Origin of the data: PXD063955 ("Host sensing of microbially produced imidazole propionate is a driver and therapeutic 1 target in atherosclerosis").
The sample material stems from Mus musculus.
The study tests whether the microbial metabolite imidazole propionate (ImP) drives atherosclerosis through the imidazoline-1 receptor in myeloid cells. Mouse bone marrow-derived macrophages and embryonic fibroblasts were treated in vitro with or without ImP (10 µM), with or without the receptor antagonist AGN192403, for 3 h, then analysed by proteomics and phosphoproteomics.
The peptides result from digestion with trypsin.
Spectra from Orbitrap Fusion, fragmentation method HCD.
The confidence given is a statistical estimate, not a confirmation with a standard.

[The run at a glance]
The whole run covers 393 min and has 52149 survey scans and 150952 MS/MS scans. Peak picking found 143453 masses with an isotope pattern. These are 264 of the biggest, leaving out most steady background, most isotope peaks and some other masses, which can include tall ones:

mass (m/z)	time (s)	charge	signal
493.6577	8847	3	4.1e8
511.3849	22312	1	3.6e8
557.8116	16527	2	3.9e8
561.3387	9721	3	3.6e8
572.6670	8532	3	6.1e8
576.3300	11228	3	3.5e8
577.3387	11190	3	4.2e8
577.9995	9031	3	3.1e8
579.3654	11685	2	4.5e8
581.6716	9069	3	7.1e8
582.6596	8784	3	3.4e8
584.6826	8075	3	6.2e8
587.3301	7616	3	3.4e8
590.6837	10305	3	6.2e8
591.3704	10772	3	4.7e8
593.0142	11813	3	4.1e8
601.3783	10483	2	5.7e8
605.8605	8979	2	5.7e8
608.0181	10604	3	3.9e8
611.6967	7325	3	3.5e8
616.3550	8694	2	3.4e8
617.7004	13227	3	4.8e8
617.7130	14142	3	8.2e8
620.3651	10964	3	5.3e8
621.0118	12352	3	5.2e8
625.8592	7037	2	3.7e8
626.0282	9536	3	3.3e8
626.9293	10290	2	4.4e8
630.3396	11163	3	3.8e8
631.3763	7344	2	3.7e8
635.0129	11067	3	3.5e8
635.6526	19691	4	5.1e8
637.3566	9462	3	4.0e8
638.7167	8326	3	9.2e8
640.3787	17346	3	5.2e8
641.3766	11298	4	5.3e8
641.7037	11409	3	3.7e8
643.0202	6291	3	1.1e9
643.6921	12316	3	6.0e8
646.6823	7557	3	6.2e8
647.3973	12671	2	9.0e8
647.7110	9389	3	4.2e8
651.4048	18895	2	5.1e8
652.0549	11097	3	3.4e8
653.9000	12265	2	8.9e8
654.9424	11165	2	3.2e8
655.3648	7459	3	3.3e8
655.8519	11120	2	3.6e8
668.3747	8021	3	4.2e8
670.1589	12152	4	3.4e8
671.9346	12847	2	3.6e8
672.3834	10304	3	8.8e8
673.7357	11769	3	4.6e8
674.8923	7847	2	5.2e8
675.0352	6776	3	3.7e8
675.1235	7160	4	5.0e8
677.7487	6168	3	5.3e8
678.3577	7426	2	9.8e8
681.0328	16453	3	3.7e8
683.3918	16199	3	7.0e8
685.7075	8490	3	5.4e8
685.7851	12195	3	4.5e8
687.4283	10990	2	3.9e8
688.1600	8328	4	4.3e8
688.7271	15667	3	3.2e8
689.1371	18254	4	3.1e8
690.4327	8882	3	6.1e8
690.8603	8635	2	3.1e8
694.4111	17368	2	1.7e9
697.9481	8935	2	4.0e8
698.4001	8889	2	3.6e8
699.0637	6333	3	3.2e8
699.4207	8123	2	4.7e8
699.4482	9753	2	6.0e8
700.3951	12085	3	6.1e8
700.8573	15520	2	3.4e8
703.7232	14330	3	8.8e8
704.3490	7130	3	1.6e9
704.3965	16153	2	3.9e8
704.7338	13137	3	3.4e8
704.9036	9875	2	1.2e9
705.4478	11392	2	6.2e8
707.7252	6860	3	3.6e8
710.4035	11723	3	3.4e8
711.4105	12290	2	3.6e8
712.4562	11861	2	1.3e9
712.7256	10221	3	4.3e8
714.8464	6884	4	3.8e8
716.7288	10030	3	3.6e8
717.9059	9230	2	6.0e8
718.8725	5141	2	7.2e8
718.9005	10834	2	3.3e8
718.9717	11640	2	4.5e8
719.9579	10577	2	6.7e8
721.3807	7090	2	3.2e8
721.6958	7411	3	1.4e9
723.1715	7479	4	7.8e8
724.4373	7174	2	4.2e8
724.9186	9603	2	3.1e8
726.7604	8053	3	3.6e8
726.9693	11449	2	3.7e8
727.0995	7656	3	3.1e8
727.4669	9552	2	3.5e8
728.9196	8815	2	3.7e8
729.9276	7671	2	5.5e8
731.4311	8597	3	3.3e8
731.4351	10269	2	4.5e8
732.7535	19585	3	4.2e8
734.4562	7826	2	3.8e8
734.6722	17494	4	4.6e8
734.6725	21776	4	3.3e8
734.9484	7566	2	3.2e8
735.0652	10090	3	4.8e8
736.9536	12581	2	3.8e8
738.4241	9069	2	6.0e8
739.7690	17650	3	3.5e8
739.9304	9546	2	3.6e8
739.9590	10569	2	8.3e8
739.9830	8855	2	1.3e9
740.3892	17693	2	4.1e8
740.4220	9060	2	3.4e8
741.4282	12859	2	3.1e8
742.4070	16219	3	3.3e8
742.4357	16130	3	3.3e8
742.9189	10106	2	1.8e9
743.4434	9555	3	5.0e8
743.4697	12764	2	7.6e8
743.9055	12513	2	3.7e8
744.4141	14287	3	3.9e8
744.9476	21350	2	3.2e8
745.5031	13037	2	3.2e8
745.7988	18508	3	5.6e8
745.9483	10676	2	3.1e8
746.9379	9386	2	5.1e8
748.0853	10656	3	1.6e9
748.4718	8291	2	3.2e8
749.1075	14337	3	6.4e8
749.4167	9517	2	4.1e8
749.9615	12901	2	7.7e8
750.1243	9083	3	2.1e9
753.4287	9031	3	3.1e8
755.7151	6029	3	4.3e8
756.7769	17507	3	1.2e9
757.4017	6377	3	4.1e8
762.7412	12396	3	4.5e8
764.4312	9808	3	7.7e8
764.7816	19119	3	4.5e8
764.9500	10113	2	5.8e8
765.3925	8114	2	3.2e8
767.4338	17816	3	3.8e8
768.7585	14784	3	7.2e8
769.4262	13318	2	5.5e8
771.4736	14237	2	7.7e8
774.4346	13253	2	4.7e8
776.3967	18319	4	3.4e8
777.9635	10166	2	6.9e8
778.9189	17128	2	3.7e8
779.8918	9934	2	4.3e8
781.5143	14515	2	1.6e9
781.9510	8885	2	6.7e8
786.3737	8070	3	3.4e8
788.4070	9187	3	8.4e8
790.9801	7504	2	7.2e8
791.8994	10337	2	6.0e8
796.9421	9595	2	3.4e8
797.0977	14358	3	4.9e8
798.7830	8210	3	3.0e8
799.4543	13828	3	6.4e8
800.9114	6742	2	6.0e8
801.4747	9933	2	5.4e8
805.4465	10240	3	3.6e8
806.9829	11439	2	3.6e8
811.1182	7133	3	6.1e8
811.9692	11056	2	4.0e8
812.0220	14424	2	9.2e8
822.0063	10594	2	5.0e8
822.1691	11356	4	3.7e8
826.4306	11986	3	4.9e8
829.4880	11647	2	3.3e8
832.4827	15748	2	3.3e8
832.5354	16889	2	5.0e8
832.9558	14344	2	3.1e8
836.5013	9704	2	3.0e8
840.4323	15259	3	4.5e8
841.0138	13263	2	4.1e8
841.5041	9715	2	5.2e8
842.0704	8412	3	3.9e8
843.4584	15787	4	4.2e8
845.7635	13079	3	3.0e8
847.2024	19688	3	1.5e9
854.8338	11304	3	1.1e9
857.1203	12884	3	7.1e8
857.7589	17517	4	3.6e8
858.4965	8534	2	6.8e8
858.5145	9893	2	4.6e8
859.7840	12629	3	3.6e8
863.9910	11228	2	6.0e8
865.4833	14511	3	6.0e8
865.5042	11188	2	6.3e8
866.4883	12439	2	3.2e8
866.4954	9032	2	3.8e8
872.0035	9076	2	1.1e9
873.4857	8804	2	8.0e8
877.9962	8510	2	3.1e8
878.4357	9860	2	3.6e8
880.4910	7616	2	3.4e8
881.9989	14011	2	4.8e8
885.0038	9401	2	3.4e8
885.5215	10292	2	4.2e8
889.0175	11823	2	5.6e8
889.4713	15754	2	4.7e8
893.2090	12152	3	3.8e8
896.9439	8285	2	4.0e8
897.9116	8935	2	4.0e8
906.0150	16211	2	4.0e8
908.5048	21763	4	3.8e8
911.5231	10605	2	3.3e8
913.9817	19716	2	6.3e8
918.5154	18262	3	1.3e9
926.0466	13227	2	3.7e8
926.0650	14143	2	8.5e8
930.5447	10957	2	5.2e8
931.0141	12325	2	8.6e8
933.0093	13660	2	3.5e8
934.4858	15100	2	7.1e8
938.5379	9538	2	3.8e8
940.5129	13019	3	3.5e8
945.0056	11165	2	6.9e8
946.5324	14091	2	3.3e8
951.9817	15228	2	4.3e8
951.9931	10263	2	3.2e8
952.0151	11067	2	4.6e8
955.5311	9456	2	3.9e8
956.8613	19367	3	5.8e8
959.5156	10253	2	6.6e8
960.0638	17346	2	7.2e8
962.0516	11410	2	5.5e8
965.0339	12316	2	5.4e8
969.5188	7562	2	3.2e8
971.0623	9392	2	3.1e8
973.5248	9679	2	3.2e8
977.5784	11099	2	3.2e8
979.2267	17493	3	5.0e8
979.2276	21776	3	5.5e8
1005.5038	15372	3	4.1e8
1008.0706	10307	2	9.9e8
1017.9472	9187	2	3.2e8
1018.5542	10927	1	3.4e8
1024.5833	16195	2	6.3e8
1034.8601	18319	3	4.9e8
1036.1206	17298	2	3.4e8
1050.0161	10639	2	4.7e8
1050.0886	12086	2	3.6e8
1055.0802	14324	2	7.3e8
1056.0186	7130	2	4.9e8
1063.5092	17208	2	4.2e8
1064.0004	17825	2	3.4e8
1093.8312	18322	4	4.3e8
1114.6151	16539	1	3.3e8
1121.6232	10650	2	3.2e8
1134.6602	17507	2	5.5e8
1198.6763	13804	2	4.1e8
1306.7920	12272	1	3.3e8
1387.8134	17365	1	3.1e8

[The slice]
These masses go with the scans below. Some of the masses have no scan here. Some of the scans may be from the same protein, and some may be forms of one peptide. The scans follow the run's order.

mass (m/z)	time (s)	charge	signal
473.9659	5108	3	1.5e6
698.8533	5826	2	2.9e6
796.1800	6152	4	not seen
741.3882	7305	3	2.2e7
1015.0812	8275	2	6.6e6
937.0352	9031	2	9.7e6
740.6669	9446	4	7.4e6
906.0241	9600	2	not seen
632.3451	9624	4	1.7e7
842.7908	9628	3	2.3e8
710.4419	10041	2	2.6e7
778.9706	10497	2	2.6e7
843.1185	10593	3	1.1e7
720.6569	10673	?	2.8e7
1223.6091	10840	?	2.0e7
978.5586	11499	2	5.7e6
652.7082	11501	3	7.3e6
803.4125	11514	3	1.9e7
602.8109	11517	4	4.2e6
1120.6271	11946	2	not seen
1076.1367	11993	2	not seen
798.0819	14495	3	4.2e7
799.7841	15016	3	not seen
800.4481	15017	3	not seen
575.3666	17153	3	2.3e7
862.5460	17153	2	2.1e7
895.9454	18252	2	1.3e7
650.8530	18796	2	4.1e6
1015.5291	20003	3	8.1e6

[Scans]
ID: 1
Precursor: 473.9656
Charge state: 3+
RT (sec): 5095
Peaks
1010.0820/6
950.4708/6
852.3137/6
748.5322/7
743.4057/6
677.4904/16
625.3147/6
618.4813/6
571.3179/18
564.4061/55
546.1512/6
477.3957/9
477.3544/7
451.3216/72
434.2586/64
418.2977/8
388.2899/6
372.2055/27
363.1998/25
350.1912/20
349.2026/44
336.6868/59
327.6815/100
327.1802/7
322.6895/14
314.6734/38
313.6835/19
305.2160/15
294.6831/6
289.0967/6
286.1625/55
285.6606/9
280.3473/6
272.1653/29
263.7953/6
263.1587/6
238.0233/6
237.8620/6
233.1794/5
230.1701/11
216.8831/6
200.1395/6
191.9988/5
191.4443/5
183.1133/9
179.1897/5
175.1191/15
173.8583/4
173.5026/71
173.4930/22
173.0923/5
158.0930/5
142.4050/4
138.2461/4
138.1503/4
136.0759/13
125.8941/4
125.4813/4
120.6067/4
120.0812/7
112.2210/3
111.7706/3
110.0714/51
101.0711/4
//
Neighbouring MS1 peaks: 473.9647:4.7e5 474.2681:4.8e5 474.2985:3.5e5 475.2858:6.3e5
Ions assigned:
y1	451.32
y2	564.41
y3	677.49
y4	748.53
b1	434.26
b2	571.32
b2++	286.16
b3++	336.69
b4	743.41
b4++	372.21
b3-H2O++	327.68
b4-H2O++	363.20
int TA	173.09
H immonium	110.07
whole tag	305.22
Likeliest peptide: (tmtpro)-EHTALLK(tmtpro) [firm, 99%]

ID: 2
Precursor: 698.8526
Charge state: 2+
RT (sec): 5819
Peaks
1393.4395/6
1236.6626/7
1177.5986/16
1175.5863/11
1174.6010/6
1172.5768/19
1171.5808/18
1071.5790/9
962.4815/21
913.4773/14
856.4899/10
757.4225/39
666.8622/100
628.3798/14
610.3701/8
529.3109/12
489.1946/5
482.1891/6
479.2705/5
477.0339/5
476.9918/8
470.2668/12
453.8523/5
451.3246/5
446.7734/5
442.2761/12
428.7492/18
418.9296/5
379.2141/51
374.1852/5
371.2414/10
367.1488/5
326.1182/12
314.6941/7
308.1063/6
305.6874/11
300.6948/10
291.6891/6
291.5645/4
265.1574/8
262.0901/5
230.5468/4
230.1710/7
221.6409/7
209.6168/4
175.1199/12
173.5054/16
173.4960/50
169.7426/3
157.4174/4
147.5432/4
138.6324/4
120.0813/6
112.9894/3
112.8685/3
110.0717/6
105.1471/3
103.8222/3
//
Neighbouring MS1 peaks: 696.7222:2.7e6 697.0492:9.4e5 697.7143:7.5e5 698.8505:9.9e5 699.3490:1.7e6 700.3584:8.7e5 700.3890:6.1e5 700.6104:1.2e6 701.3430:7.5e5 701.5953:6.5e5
Ions assigned:
y2	326.12
b1	442.28
b2	529.31
b3	628.38
b4	757.42
b4++	379.21
b5	856.49
b5++	428.75
b6++	479.27
b7	1071.58
y2-H2O	308.11
b3-H2O	610.37
b6-H2O++	470.27
H immonium	110.07
F immonium	120.08
Likeliest peptide: (tmtpro)-HSVEVTNC(cam)F [good, 90%]

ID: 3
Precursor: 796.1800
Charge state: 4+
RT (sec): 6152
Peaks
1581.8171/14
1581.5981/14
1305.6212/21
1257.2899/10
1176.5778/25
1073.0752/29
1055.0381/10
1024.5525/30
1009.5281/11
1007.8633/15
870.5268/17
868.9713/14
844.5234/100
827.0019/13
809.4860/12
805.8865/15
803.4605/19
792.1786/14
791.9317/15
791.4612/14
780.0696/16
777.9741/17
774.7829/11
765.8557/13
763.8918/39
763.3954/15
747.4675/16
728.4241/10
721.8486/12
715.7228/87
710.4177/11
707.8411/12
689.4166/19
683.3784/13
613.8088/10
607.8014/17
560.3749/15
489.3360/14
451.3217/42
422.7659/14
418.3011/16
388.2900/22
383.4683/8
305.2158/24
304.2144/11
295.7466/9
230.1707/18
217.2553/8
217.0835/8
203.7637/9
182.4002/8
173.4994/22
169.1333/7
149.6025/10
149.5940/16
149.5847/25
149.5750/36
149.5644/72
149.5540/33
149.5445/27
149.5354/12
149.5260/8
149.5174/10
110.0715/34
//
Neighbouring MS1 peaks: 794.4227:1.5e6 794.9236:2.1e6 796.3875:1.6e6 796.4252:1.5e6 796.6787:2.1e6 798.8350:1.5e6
Ions assigned:
y1	451.32
y4	747.47
y5	844.52
y5++	422.77
y9++	827.00
y10++	870.53
b1	418.30
b2	489.34
b3	560.37
b4	689.42
b5	803.46
b8	1176.58
b9	1305.62
b10++	721.85
b15+++	780.07
b12-H2O++	805.89
parent-NH3++++	791.93
int NYK(tmtpro)	710.42
int VNYK(tmtpro)	809.49
H immonium	110.07
whole tag	305.22
parent-NH3++++ M+1	792.18
Likeliest peptide: (tmtpro)-IAAENEEDEHSVNYK(tmtpro)PPAQK(tmtpro) [firm, 99%]

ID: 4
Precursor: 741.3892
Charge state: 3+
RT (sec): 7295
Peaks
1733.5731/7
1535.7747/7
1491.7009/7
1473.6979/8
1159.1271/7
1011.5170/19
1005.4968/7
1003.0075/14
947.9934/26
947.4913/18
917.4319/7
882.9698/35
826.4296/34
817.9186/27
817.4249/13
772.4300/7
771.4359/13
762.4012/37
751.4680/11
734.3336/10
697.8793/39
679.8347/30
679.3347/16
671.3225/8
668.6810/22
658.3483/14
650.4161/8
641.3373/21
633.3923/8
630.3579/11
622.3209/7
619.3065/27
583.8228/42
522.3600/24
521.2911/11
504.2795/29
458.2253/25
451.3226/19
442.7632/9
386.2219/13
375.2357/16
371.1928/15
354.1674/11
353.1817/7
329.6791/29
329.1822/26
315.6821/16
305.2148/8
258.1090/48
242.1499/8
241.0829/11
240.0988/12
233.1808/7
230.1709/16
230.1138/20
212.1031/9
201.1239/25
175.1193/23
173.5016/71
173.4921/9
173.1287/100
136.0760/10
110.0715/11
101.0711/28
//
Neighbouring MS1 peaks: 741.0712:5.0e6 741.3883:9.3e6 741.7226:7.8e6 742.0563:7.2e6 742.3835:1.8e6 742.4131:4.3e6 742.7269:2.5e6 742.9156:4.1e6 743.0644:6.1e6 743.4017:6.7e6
Ions assigned:
y1	175.12
y3	375.24
y4	504.28
y5	619.31
y6	734.33
y7++	583.82
y8++	641.34
y9++	697.88
y10++	762.40
y11++	826.43
y12++	882.97
y13++	947.49
y14++	1011.52
b2	201.12
b3	329.18
b4	458.23
y11-H2O++	817.42
y11-NH3++	817.92
y14-NH3++	1003.01
a2	173.13
int QE-CO	230.11
int QE-H2O	240.10
int IQ	242.15
int QE	258.11
int IQE-H2O	353.18
int IQE	371.19
Q immonium	101.07
whole tag	305.21
y13++ M+1	947.99
Likeliest peptide: SIQEIQELDK(tmtpro)DDESLR [firm, 99%]

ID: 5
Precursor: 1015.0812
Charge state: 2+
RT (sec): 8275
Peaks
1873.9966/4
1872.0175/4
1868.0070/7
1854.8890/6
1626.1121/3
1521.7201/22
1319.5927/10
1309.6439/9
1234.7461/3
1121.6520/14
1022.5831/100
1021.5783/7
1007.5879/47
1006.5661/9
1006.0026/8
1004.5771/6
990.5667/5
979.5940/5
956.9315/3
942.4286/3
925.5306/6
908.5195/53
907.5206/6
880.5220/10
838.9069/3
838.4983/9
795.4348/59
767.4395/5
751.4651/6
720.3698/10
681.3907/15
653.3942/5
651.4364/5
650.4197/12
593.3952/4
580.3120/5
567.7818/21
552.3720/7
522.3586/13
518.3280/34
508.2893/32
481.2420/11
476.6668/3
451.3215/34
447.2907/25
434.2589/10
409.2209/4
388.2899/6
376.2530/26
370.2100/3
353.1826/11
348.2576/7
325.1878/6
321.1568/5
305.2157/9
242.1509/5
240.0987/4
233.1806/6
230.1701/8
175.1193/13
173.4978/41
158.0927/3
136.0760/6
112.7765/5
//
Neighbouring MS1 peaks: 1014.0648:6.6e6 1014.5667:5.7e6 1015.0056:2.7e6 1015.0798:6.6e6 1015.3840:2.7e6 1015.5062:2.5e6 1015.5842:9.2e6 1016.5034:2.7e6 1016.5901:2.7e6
Ions assigned: nothing assigned
Likeliest peptide: no reliable match

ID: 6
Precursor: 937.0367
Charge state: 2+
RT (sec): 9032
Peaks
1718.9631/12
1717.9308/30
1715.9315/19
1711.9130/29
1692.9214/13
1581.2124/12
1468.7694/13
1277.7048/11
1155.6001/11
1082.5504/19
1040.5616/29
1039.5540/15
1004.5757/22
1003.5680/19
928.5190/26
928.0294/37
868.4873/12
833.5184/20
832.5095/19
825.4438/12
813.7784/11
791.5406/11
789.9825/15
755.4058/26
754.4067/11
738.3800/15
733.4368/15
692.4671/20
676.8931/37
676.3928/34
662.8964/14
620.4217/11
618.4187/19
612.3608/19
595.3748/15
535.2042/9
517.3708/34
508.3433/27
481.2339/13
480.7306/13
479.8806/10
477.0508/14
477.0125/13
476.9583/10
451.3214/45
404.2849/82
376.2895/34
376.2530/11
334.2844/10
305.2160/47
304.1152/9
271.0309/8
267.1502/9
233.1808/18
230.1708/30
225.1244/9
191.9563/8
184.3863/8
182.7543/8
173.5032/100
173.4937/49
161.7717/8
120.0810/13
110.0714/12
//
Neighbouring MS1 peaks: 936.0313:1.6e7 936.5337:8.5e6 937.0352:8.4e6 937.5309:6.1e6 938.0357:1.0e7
Ions assigned:
y1	451.32
y3	692.47
y4	791.54
b1	376.25
b4	754.41
b5	825.44
b7	1082.55
y9-H2O++	676.39
parent-H2O++	928.03
parent-NH3++	928.52
whole tag	305.22
y9-H2O++ M+1	676.89
Likeliest peptide: (tmtpro)-AQSYAQEVLQK(tmtpro) [firm, 99%]
Looks chimeric with: (tmtpro)-VITVDGNIC(cam)SGK(tmtpro) (2+), giving y2 508.34, b2 517.37, y3 595.37, b3 618.42, y4 755.41, b5 832.51, y5 868.49, y7 1039.55

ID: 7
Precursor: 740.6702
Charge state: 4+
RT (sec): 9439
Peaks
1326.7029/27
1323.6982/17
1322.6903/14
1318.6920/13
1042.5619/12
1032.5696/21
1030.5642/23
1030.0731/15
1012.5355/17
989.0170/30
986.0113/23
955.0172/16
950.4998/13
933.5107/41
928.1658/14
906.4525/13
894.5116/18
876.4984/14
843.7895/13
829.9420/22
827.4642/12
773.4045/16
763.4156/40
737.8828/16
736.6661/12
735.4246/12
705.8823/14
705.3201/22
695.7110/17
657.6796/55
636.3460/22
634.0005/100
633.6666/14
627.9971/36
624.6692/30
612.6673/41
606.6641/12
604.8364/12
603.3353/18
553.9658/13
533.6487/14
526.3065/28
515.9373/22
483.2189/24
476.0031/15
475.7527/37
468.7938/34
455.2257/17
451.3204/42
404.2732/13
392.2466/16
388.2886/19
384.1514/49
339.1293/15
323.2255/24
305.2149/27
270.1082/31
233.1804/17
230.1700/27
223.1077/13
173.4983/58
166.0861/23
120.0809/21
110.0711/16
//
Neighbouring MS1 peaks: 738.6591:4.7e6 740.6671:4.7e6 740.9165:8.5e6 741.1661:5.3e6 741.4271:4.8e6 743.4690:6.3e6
Ions assigned:
y1	451.32
y4++	404.27
y5++	468.79
y6++	526.31
y8+++	533.65
b1	392.25
b4	763.42
b5	876.50
b11++	955.02
b12++	1012.54
a4	735.42
whole tag	305.21
Likeliest peptide: (tmtpro)-SIQ(deam)EIQELDK(tmtpro)DDESLRK(tmtpro) [good, 95%]

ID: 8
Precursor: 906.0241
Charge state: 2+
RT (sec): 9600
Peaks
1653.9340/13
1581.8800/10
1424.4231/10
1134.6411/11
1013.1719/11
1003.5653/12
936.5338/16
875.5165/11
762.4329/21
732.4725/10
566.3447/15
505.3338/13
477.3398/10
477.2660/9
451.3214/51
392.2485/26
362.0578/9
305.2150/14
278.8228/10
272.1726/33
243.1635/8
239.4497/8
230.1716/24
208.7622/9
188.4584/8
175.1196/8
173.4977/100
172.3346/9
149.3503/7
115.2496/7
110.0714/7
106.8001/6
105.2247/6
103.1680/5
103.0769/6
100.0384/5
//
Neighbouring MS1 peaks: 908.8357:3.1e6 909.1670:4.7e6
Ions assigned:
y1	451.32
y2	566.34
y5	936.53
b1	392.25
b2	505.33
b4	762.43
b5	875.52
b6	1003.57
a2	477.34
whole tag	305.22
Likeliest peptide: (tmtpro)-SIQEIQELDK(tmtpro) [firm, 99%]

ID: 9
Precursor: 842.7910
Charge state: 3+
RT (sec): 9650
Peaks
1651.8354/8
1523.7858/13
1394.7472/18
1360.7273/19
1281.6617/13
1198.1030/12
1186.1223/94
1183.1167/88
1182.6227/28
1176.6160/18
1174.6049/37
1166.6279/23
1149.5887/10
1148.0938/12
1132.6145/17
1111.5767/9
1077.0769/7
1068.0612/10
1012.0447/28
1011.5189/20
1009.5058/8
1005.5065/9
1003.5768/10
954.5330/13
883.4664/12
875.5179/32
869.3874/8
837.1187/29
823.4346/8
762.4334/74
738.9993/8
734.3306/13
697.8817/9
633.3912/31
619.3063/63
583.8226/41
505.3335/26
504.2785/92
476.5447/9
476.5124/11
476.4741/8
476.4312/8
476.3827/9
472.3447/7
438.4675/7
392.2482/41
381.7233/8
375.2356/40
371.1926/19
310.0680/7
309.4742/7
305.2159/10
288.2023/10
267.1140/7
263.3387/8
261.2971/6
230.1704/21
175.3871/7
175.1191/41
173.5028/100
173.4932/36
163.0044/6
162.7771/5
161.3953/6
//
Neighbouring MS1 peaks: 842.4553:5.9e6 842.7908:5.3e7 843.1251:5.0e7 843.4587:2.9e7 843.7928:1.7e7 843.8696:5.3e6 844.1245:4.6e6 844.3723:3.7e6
Against scan 4, this peptide measures about 304.21 Da heavier. Shared peaks include that scan's y1, y3, y4, y5, y6, y7++, y9++ and y14++. Moved by the same mass: that scan's b2 to 505.33, b3 to 633.39, b4 to 762.43.
Ions assigned:
y1	175.12
y2	288.20
y3	375.24
y4	504.28
y5	619.31
y6	734.33
y7	1166.63
y7++	583.82
y8	1281.66
y9	1394.75
y9++	697.88
y10	1523.79
y11	1651.84
y14++	1011.52
y15++	1068.06
b1	392.25
b2	505.33
b3	633.39
b4	762.43
b5	875.52
b6	1003.58
b7	1132.61
b9	1360.73
b11++	954.53
b12++	1012.04
b15++	1176.62
b14-NH3++	1111.58
parent-NH3+++	837.12
int IQE	371.19
whole tag	305.22
Likeliest peptide: (tmtpro)-SIQEIQELDK(tmtpro)DDESLR [firm, 99%]

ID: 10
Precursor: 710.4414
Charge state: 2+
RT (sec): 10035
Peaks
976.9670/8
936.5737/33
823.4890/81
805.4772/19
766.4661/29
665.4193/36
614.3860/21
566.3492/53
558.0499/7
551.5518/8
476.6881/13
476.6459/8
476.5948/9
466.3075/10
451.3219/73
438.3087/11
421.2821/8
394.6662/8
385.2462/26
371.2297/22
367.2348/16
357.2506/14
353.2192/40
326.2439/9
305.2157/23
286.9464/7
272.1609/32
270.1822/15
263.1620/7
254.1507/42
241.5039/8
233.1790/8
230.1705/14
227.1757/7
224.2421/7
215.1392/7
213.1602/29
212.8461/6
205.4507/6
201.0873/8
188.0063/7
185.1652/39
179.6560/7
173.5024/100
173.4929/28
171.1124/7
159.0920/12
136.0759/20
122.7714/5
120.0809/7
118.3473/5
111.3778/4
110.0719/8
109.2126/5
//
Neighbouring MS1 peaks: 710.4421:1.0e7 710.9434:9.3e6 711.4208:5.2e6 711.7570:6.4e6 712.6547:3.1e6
Ions assigned:
y1	451.32
y2	566.35
y3	665.42
y4	766.47
y5	823.49
y6	936.57
b2	213.16
b3	270.18
b4	371.23
y5-H2O	805.48
b4-H2O	353.22
b5-H2O	466.31
a2	185.17
int IG	171.11
int TL	215.14
int LL	227.18
int IGT-H2O	254.15
int IGT	272.16
int IGTL	385.25
whole tag	305.22
Likeliest peptide: VIGTLLGTVDK(tmtpro) [firm, 99%]

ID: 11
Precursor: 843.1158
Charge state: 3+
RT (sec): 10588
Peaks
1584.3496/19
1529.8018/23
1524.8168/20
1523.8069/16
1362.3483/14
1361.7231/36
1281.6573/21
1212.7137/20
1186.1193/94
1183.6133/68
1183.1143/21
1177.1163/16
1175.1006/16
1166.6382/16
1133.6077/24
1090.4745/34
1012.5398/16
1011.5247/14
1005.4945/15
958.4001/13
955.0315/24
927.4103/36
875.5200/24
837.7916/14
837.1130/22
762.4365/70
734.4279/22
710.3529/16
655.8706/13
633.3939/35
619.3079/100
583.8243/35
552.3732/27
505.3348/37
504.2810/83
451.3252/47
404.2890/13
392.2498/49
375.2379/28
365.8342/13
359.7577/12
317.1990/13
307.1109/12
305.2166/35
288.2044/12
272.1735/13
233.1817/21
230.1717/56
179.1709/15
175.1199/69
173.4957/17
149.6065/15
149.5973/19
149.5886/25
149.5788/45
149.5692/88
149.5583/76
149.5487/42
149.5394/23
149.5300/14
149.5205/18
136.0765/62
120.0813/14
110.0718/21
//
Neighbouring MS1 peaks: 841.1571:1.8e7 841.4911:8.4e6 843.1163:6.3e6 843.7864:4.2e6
Compared with scan 9, the neutral mass is about 0.97 Da heavier. The peaks in common include scan 9's y2, y3, y4, y5, y7, y7++, y8 and y10. Moved by the same mass, divided by the ion's charge: scan 9's b7 to 1133.61, b9 to 1361.72, b11++ to 955.03, b12++ to 1012.54, b15++ to 1177.12.
Ions assigned:
y1	175.12
y2	288.20
y3	375.24
y4	504.28
y5	619.31
y7	1166.64
y7++	583.82
y8	1281.66
y10	1523.81
b1	392.25
b2	505.33
b3	633.39
b4	762.44
b5	875.52
b7	1133.61
b9	1361.72
b11++	955.03
b12++	1012.54
b15++	1177.12
parent-H2O+++	837.11
whole tag	305.22
y10 M+1	1524.82
Likeliest peptide: (tmtpro)-SIQEIQ(deam)ELDK(tmtpro)DDESLR [firm, 98%]

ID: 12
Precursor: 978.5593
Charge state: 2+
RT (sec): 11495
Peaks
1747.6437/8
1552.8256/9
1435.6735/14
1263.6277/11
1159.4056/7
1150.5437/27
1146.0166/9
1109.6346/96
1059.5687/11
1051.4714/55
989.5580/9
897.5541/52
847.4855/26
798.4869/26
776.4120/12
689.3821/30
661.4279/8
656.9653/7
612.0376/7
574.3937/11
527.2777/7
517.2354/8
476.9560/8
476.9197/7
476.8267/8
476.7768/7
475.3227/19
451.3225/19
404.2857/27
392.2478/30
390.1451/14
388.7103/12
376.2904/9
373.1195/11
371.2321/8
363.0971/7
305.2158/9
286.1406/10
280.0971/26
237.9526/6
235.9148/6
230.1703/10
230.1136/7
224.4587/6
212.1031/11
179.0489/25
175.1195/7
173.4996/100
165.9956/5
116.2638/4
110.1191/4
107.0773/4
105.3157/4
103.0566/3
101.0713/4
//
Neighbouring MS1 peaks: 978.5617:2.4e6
Ions assigned:
y1	175.12
y7	798.49
y8	897.55
y10	1109.63
y15	1552.83
b1	404.29
b2	475.32
b3	574.39
b4	661.43
b6	847.49
b8	1059.57
a1	376.29
whole tag	305.22
Likeliest peptide: (tmtpro)-VAVSADPN(deam)VPNVIVTR [firm, 99%]

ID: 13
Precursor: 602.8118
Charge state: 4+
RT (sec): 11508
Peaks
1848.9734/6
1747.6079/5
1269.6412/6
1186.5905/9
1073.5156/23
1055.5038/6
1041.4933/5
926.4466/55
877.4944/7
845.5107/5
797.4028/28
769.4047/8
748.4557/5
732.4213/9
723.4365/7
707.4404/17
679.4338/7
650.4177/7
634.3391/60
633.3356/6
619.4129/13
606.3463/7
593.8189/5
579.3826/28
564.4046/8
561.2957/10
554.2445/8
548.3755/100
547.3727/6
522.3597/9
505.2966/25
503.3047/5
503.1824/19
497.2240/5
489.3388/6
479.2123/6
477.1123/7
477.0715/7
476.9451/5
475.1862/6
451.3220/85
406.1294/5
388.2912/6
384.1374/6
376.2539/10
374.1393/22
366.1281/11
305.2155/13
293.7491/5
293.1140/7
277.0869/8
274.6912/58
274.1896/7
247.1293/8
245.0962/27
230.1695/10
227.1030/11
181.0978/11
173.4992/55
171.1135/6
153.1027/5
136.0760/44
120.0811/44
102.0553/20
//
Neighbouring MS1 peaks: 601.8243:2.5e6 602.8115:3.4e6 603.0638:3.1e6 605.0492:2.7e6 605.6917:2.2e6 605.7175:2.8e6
Ions assigned:
y1	451.32
y2	548.38
y2++	274.69
y3	619.41
y4	748.46
y5	877.49
y7++	561.30
b1	376.25
b2	505.30
b3	634.34
b4	797.40
b5	926.45
b6	1073.52
b7	1186.59
b6-H2O	1055.50
b8-H2O	1269.64
a3	606.35
a4	769.40
int PM(ox)	245.10
int M(ox)E	277.09
int EY	293.11
int PM(ox)E	374.14
int M(ox)EE	406.13
int TPM(ox)E	475.19
int PM(ox)EE	503.18
E immonium	102.06
F immonium	120.08
Y immonium	136.08
whole tag	305.22
Likeliest peptide: (tmtpro)-AEEYEFLTPM(ox)EEAPK(tmtpro) [firm, 99%]

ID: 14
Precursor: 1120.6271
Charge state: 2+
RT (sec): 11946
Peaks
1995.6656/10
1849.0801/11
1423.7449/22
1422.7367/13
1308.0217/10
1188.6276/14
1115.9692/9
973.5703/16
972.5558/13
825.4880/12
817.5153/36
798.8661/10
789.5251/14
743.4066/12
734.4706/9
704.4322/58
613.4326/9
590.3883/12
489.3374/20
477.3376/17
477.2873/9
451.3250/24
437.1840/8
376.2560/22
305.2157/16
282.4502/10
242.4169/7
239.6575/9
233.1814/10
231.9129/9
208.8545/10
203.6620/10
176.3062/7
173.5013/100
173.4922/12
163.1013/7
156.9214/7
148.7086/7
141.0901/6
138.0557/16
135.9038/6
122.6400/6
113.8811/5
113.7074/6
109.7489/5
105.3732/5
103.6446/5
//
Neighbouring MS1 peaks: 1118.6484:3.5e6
Ions assigned:
y1	451.33
y4	825.49
y5	972.56
y7	1188.63
y9	1422.74
b1	376.26
b2	489.34
b3	590.39
b4	704.43
b5	817.52
a5	789.53
whole tag	305.22
y9 M+1	1423.74
Likeliest peptide: (tmtpro)-ALTNLPHTDFTLC(cam)K(tmtpro) at M+1 [firm, 99%]

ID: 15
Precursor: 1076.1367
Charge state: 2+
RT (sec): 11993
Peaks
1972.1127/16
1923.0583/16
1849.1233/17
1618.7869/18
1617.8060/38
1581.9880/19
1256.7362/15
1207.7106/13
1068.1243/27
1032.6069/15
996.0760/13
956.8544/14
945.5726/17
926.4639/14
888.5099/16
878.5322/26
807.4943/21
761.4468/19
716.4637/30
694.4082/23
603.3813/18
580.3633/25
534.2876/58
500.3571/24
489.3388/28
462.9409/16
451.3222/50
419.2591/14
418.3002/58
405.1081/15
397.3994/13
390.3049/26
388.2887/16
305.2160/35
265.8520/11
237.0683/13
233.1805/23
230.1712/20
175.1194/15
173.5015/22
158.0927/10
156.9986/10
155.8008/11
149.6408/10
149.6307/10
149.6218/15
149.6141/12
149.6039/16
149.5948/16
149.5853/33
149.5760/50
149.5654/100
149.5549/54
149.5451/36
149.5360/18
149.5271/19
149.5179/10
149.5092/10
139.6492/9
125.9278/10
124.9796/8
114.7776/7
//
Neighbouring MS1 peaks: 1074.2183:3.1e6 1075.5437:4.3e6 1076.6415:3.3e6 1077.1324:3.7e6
Ions assigned:
y1	451.32
y2	580.36
y3	694.41
y4	807.49
y5	878.53
b1	418.30
b2	489.34
b3	603.38
b4	716.46
b6	945.57
b7	1032.61
a1	390.30
whole tag	305.22
Likeliest peptide: (tmtpro)-LANLTQSQIALNEK(tmtpro) [firm, 99%]

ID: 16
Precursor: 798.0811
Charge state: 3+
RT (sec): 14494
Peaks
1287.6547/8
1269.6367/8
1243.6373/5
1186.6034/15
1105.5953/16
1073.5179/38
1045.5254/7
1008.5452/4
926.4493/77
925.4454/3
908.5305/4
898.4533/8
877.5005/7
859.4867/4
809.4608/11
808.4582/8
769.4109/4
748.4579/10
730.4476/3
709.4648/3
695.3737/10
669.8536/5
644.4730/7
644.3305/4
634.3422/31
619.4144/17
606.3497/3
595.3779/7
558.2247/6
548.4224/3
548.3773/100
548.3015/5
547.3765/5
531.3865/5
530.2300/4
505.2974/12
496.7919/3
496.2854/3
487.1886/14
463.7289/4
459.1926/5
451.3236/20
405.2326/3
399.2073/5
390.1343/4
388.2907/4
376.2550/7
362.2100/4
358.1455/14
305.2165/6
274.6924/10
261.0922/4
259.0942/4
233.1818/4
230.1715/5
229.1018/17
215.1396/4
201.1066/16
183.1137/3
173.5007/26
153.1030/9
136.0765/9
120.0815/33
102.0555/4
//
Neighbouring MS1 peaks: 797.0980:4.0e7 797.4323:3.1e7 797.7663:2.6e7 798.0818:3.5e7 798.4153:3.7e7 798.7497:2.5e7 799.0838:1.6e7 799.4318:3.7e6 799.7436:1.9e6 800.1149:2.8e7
Compared with scan 13, this peptide measures about 16.00 Da lighter. Recurring here: scan 13's b6, b7, y1, y2, y2++, y3, y4 and y5.
Ions assigned:
y1	451.32
y2	548.38
y2++	274.69
y3	619.41
y4	748.46
y5	877.50
y6	1008.55
y7	1105.60
b1	376.26
b2	505.30
b3	634.34
b5	926.45
b6	1073.52
b7	1186.60
b8	1287.65
y4-H2O	730.45
y5-H2O	859.49
b8-H2O	1269.64
a3	606.35
a5	898.45
a6	1045.53
int PM-CO	201.11
int LT	215.14
int PM	229.10
int EE	259.09
int ME	261.09
int PME	358.15
int FLT	362.21
int MEE	390.13
int TPME	459.19
int PMEE	487.19
int PMEEA	558.22
E immonium	102.06
F immonium	120.08
Y immonium	136.08
whole tag	305.22
Likeliest peptide: (tmtpro)-AEEYEFLTPMEEAPK(tmtpro) [firm, 99%]

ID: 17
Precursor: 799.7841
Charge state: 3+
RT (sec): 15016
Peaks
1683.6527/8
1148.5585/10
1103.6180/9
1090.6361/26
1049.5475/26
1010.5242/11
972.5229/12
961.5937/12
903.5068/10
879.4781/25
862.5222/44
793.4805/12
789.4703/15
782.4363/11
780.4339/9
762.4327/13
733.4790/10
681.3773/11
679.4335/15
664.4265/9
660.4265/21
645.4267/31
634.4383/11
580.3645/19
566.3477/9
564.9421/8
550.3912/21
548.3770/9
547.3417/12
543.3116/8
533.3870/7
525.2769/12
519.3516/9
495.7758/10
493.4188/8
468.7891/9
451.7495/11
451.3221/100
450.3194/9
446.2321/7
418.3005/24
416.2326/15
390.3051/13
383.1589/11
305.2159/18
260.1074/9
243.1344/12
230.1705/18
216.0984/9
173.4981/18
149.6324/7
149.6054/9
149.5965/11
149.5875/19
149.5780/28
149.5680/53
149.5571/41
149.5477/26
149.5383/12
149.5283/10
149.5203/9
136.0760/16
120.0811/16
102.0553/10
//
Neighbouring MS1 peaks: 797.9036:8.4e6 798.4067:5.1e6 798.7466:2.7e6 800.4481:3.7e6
Ions assigned:
y1	451.32
y2	550.39
y3	679.43
b2	547.34
b3	660.43
b4	789.47
b5	903.51
b7	1103.62
y5-NH3	862.52
y8-H2O	1090.64
b6-H2O	972.52
a2	519.35
E immonium	102.06
whole tag	305.22
Likeliest peptide: (tmtpro)-ELIENSLDAGATSIEVK(tmtpro) [firm, 98%]

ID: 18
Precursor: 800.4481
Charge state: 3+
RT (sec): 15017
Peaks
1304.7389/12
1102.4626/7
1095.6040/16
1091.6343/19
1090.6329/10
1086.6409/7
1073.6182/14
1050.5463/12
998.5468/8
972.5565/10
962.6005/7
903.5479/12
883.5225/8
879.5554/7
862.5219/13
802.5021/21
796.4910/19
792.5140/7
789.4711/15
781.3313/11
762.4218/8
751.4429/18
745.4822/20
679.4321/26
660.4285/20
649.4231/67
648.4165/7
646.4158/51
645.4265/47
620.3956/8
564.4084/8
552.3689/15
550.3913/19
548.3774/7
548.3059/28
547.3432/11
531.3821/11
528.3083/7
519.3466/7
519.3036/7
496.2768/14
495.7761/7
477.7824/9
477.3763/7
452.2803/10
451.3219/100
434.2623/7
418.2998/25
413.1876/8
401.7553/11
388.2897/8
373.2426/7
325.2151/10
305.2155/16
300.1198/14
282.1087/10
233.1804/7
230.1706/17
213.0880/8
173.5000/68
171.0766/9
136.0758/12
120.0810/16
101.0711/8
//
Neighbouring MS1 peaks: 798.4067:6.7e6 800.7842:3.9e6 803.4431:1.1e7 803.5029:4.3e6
Ions assigned:
y1	451.32
y2	550.39
y3	679.43
y4	792.51
y5	879.56
b1	434.26
b2	547.34
b3	660.43
b4	789.47
y5-NH3	862.52
y8-NH3	1091.63
a2	519.35
whole tag	305.22
Likeliest peptide: (tmtpro)-ELIEN(deam)SLDAGATSIEVK(tmtpro) at M+1 [tentative, 50%]; or (tmtpro)-ELIENSLDAGATSIEVK(tmtpro) at M+2 [speculative, 35%]

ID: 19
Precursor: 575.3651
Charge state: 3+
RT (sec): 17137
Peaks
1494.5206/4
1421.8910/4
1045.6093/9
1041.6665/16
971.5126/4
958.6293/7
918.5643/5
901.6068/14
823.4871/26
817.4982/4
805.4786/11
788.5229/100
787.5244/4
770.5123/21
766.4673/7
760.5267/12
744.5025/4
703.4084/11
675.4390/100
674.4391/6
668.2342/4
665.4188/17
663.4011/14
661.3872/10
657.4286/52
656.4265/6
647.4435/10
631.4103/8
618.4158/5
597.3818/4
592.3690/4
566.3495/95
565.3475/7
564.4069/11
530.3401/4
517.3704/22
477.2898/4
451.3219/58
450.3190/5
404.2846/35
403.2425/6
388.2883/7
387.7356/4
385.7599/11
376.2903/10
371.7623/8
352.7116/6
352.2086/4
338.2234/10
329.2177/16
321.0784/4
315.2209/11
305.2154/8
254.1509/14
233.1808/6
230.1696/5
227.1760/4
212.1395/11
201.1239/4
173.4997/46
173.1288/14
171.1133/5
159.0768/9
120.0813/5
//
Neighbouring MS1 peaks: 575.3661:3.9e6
Compared with scan 10, the neutral mass is about 304.21 Da heavier. Recurring here: scan 10's y1, y2, y3, y4 and y5. Shifted by that mass: that scan's b2 to 517.37, b4 to 675.44.
Ions assigned:
y1	451.32
y2	566.35
y3	665.42
y4	766.47
y5	823.49
b1	404.28
b2	517.37
b4	675.44
b5	788.52
b6	901.61
b7	958.63
y5-H2O	805.48
y5-H2O++	403.24
y6-H2O	918.56
b4-H2O	657.43
b5-H2O	770.51
b8-H2O	1041.67
a1	376.29
a4	647.44
a5	760.53
int GT	159.08
int IG	171.11
int TV-CO	173.13
int TV	201.12
int LL	227.18
whole tag	305.22
Likeliest peptide: (tmtpro)-VIGTLLGTVDK(tmtpro) [firm, 99%]

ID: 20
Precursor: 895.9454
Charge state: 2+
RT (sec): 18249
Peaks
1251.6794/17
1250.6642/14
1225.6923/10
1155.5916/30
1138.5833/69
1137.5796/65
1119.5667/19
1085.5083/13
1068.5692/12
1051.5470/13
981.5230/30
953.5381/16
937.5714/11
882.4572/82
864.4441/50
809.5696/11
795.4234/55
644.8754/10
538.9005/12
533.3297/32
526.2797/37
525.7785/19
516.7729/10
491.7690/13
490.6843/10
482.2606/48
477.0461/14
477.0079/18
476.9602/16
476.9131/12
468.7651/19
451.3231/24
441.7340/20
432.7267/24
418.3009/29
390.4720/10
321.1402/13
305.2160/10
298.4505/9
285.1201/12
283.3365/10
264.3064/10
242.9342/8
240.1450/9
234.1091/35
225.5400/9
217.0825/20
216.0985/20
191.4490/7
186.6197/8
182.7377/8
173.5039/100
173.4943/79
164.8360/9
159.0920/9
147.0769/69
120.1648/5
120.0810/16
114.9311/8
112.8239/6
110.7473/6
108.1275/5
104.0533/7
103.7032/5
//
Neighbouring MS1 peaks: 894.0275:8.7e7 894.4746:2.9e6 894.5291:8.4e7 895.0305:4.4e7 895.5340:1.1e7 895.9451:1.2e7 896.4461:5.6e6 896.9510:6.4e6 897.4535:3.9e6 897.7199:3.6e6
Ions assigned:
y1	147.08
y2	234.11
y3	321.14
b1	418.30
b2	533.33
b4	795.42
b5	882.46
b6	981.52
b8	1155.59
y2-H2O	216.10
y2-NH3	217.08
b5-H2O	864.44
b8-H2O	1137.58
b9-H2O	1250.66
M immonium	104.05
F immonium	120.08
whole tag	305.22
b8-H2O M+1	1138.58
Likeliest peptide: (tmtpro)-IDFDSVSSIMASSQ [firm, 99%]

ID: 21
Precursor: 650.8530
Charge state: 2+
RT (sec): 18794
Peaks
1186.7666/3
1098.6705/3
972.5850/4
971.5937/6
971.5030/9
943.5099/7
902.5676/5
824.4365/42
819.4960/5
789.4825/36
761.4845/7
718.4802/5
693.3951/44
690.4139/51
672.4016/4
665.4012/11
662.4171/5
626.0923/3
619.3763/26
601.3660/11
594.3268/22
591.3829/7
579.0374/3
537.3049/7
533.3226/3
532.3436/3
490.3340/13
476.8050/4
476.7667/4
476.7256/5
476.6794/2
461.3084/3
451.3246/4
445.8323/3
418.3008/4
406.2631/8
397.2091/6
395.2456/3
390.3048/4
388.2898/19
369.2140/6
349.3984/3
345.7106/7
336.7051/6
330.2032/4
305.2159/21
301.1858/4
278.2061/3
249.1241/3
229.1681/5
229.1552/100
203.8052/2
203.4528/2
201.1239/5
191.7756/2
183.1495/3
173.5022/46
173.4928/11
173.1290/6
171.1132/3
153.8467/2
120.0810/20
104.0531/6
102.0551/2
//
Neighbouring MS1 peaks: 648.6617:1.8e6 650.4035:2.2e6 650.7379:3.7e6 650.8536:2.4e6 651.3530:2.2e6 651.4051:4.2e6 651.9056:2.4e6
Ions assigned:
y2	229.16
y3	330.20
b1	406.26
b2	537.30
b3	594.33
b4	693.40
b5	824.44
b6	971.50
a4	665.40
a6	943.51
M immonium	104.05
F immonium	120.08
whole tag	305.22
Likeliest peptide: (tmtpro)-TMGVMFTPL [firm, 99%]

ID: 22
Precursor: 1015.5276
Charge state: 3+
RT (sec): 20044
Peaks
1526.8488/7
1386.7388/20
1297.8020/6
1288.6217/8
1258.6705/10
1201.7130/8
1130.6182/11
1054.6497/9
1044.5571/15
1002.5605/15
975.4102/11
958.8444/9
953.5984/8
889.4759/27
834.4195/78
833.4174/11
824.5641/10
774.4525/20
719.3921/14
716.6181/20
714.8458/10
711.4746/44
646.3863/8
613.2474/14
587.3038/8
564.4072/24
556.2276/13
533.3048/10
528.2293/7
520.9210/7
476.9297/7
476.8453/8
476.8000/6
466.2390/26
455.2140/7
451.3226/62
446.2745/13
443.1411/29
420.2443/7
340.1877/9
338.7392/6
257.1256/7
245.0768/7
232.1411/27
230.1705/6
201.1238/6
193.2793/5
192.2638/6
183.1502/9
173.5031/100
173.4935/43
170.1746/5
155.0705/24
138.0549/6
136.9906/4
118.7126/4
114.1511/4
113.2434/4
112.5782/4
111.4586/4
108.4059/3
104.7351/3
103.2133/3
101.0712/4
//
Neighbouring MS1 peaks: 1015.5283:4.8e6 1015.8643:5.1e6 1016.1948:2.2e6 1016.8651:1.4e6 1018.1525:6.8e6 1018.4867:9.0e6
Ions assigned:
y2	232.14
y4	446.27
y5	533.30
y6	646.39
y7	774.45
y8	889.48
y9	1002.56
y10	1130.62
y11	1258.67
y12	1386.74
b1	420.24
b4	719.39
b5	834.42
b7	1044.56
b9	1288.62
int PLE	340.19
int LEDP	455.21
Q immonium	101.07
Likeliest peptide: (tmtpro)-DGLEDPLEDTGLVQQQLDQLSTIGR [firm, 99%]

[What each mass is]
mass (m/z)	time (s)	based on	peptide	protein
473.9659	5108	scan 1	(tmtpro)-EHTALLK(tmtpro)	Rpl35a
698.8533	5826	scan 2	(tmtpro)-HSVEVTNC(cam)F	Eif3f
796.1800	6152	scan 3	(tmtpro)-IAAENEEDEHSVNYK(tmtpro)PPAQK(tmtpro)	Arhgdia
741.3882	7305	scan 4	SIQEIQELDK(tmtpro)DDESLR	Arhgdia
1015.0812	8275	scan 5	unknown	-
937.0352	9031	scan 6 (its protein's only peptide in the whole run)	(tmtpro)-AQSYAQEVLQK(tmtpro)	St3gal5 (rests on one peptide)
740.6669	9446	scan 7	(tmtpro)-SIQ(deam)EIQELDK(tmtpro)DDESLRK(tmtpro)	Arhgdia
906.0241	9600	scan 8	(tmtpro)-SIQEIQELDK(tmtpro)	Arhgdia
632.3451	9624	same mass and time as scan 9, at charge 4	(tmtpro)-SIQEIQELDK(tmtpro)DDESLR	Arhgdia
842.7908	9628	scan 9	(tmtpro)-SIQEIQELDK(tmtpro)DDESLR	Arhgdia
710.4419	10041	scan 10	VIGTLLGTVDK(tmtpro)	Eif3f
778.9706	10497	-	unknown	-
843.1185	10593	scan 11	(tmtpro)-SIQEIQ(deam)ELDK(tmtpro)DDESLR	Arhgdia
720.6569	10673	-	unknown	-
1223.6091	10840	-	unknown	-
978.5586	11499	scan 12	(tmtpro)-VAVSADPN(deam)VPNVIVTR	Arhgdia
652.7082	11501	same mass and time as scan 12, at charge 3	(tmtpro)-VAVSADPN(deam)VPNVIVTR	Arhgdia
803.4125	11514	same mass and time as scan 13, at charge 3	(tmtpro)-AEEYEFLTPM(ox)EEAPK(tmtpro)	Arhgdia
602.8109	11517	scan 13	(tmtpro)-AEEYEFLTPM(ox)EEAPK(tmtpro)	Arhgdia
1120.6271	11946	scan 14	(tmtpro)-ALTNLPHTDFTLC(cam)K(tmtpro) at M+1	Eif3k
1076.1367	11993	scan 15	(tmtpro)-LANLTQSQIALNEK(tmtpro)	Eif3f
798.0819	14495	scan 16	(tmtpro)-AEEYEFLTPMEEAPK(tmtpro)	Arhgdia
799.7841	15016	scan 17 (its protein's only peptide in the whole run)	(tmtpro)-ELIENSLDAGATSIEVK(tmtpro)	Pms1 (rests on one peptide)
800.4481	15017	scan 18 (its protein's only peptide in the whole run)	(tmtpro)-ELIEN(deam)SLDAGATSIEVK(tmtpro) at M+1 (uncertain)	Pms1 (rests on one peptide)
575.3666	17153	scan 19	(tmtpro)-VIGTLLGTVDK(tmtpro)	Eif3f
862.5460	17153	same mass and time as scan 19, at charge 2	(tmtpro)-VIGTLLGTVDK(tmtpro)	Eif3f
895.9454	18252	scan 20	(tmtpro)-IDFDSVSSIMASSQ	Eif3k
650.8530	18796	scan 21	(tmtpro)-TMGVMFTPL	Eif3f
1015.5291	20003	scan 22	(tmtpro)-DGLEDPLEDTGLVQQQLDQLSTIGR	Xpo7

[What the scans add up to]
- Scans 2, 10, 15, 19 and 21: 4 peptides of Eukaryotic translation initiation factor 3 subunit F (Eif3f, Q9DCH4). These scans cover residues 120-139, 231-239 and 344-357 of its 361 residues.
- Scans 3, 4, 7, 8, 9, 11, 12, 13 and 16: 6 peptides of Rho GDP-dissociation inhibitor 1 (Arhgdia, Q99PT1). These scans cover residues 14-50, 59-74 and 153-167 of its 204 residues.
- Scans 14 and 20: 2 peptides of Eukaryotic translation initiation factor 3 subunit K (Eif3k, Q9DBZ5). These scans cover residues 73-86 and 205-218 of its 218 residues.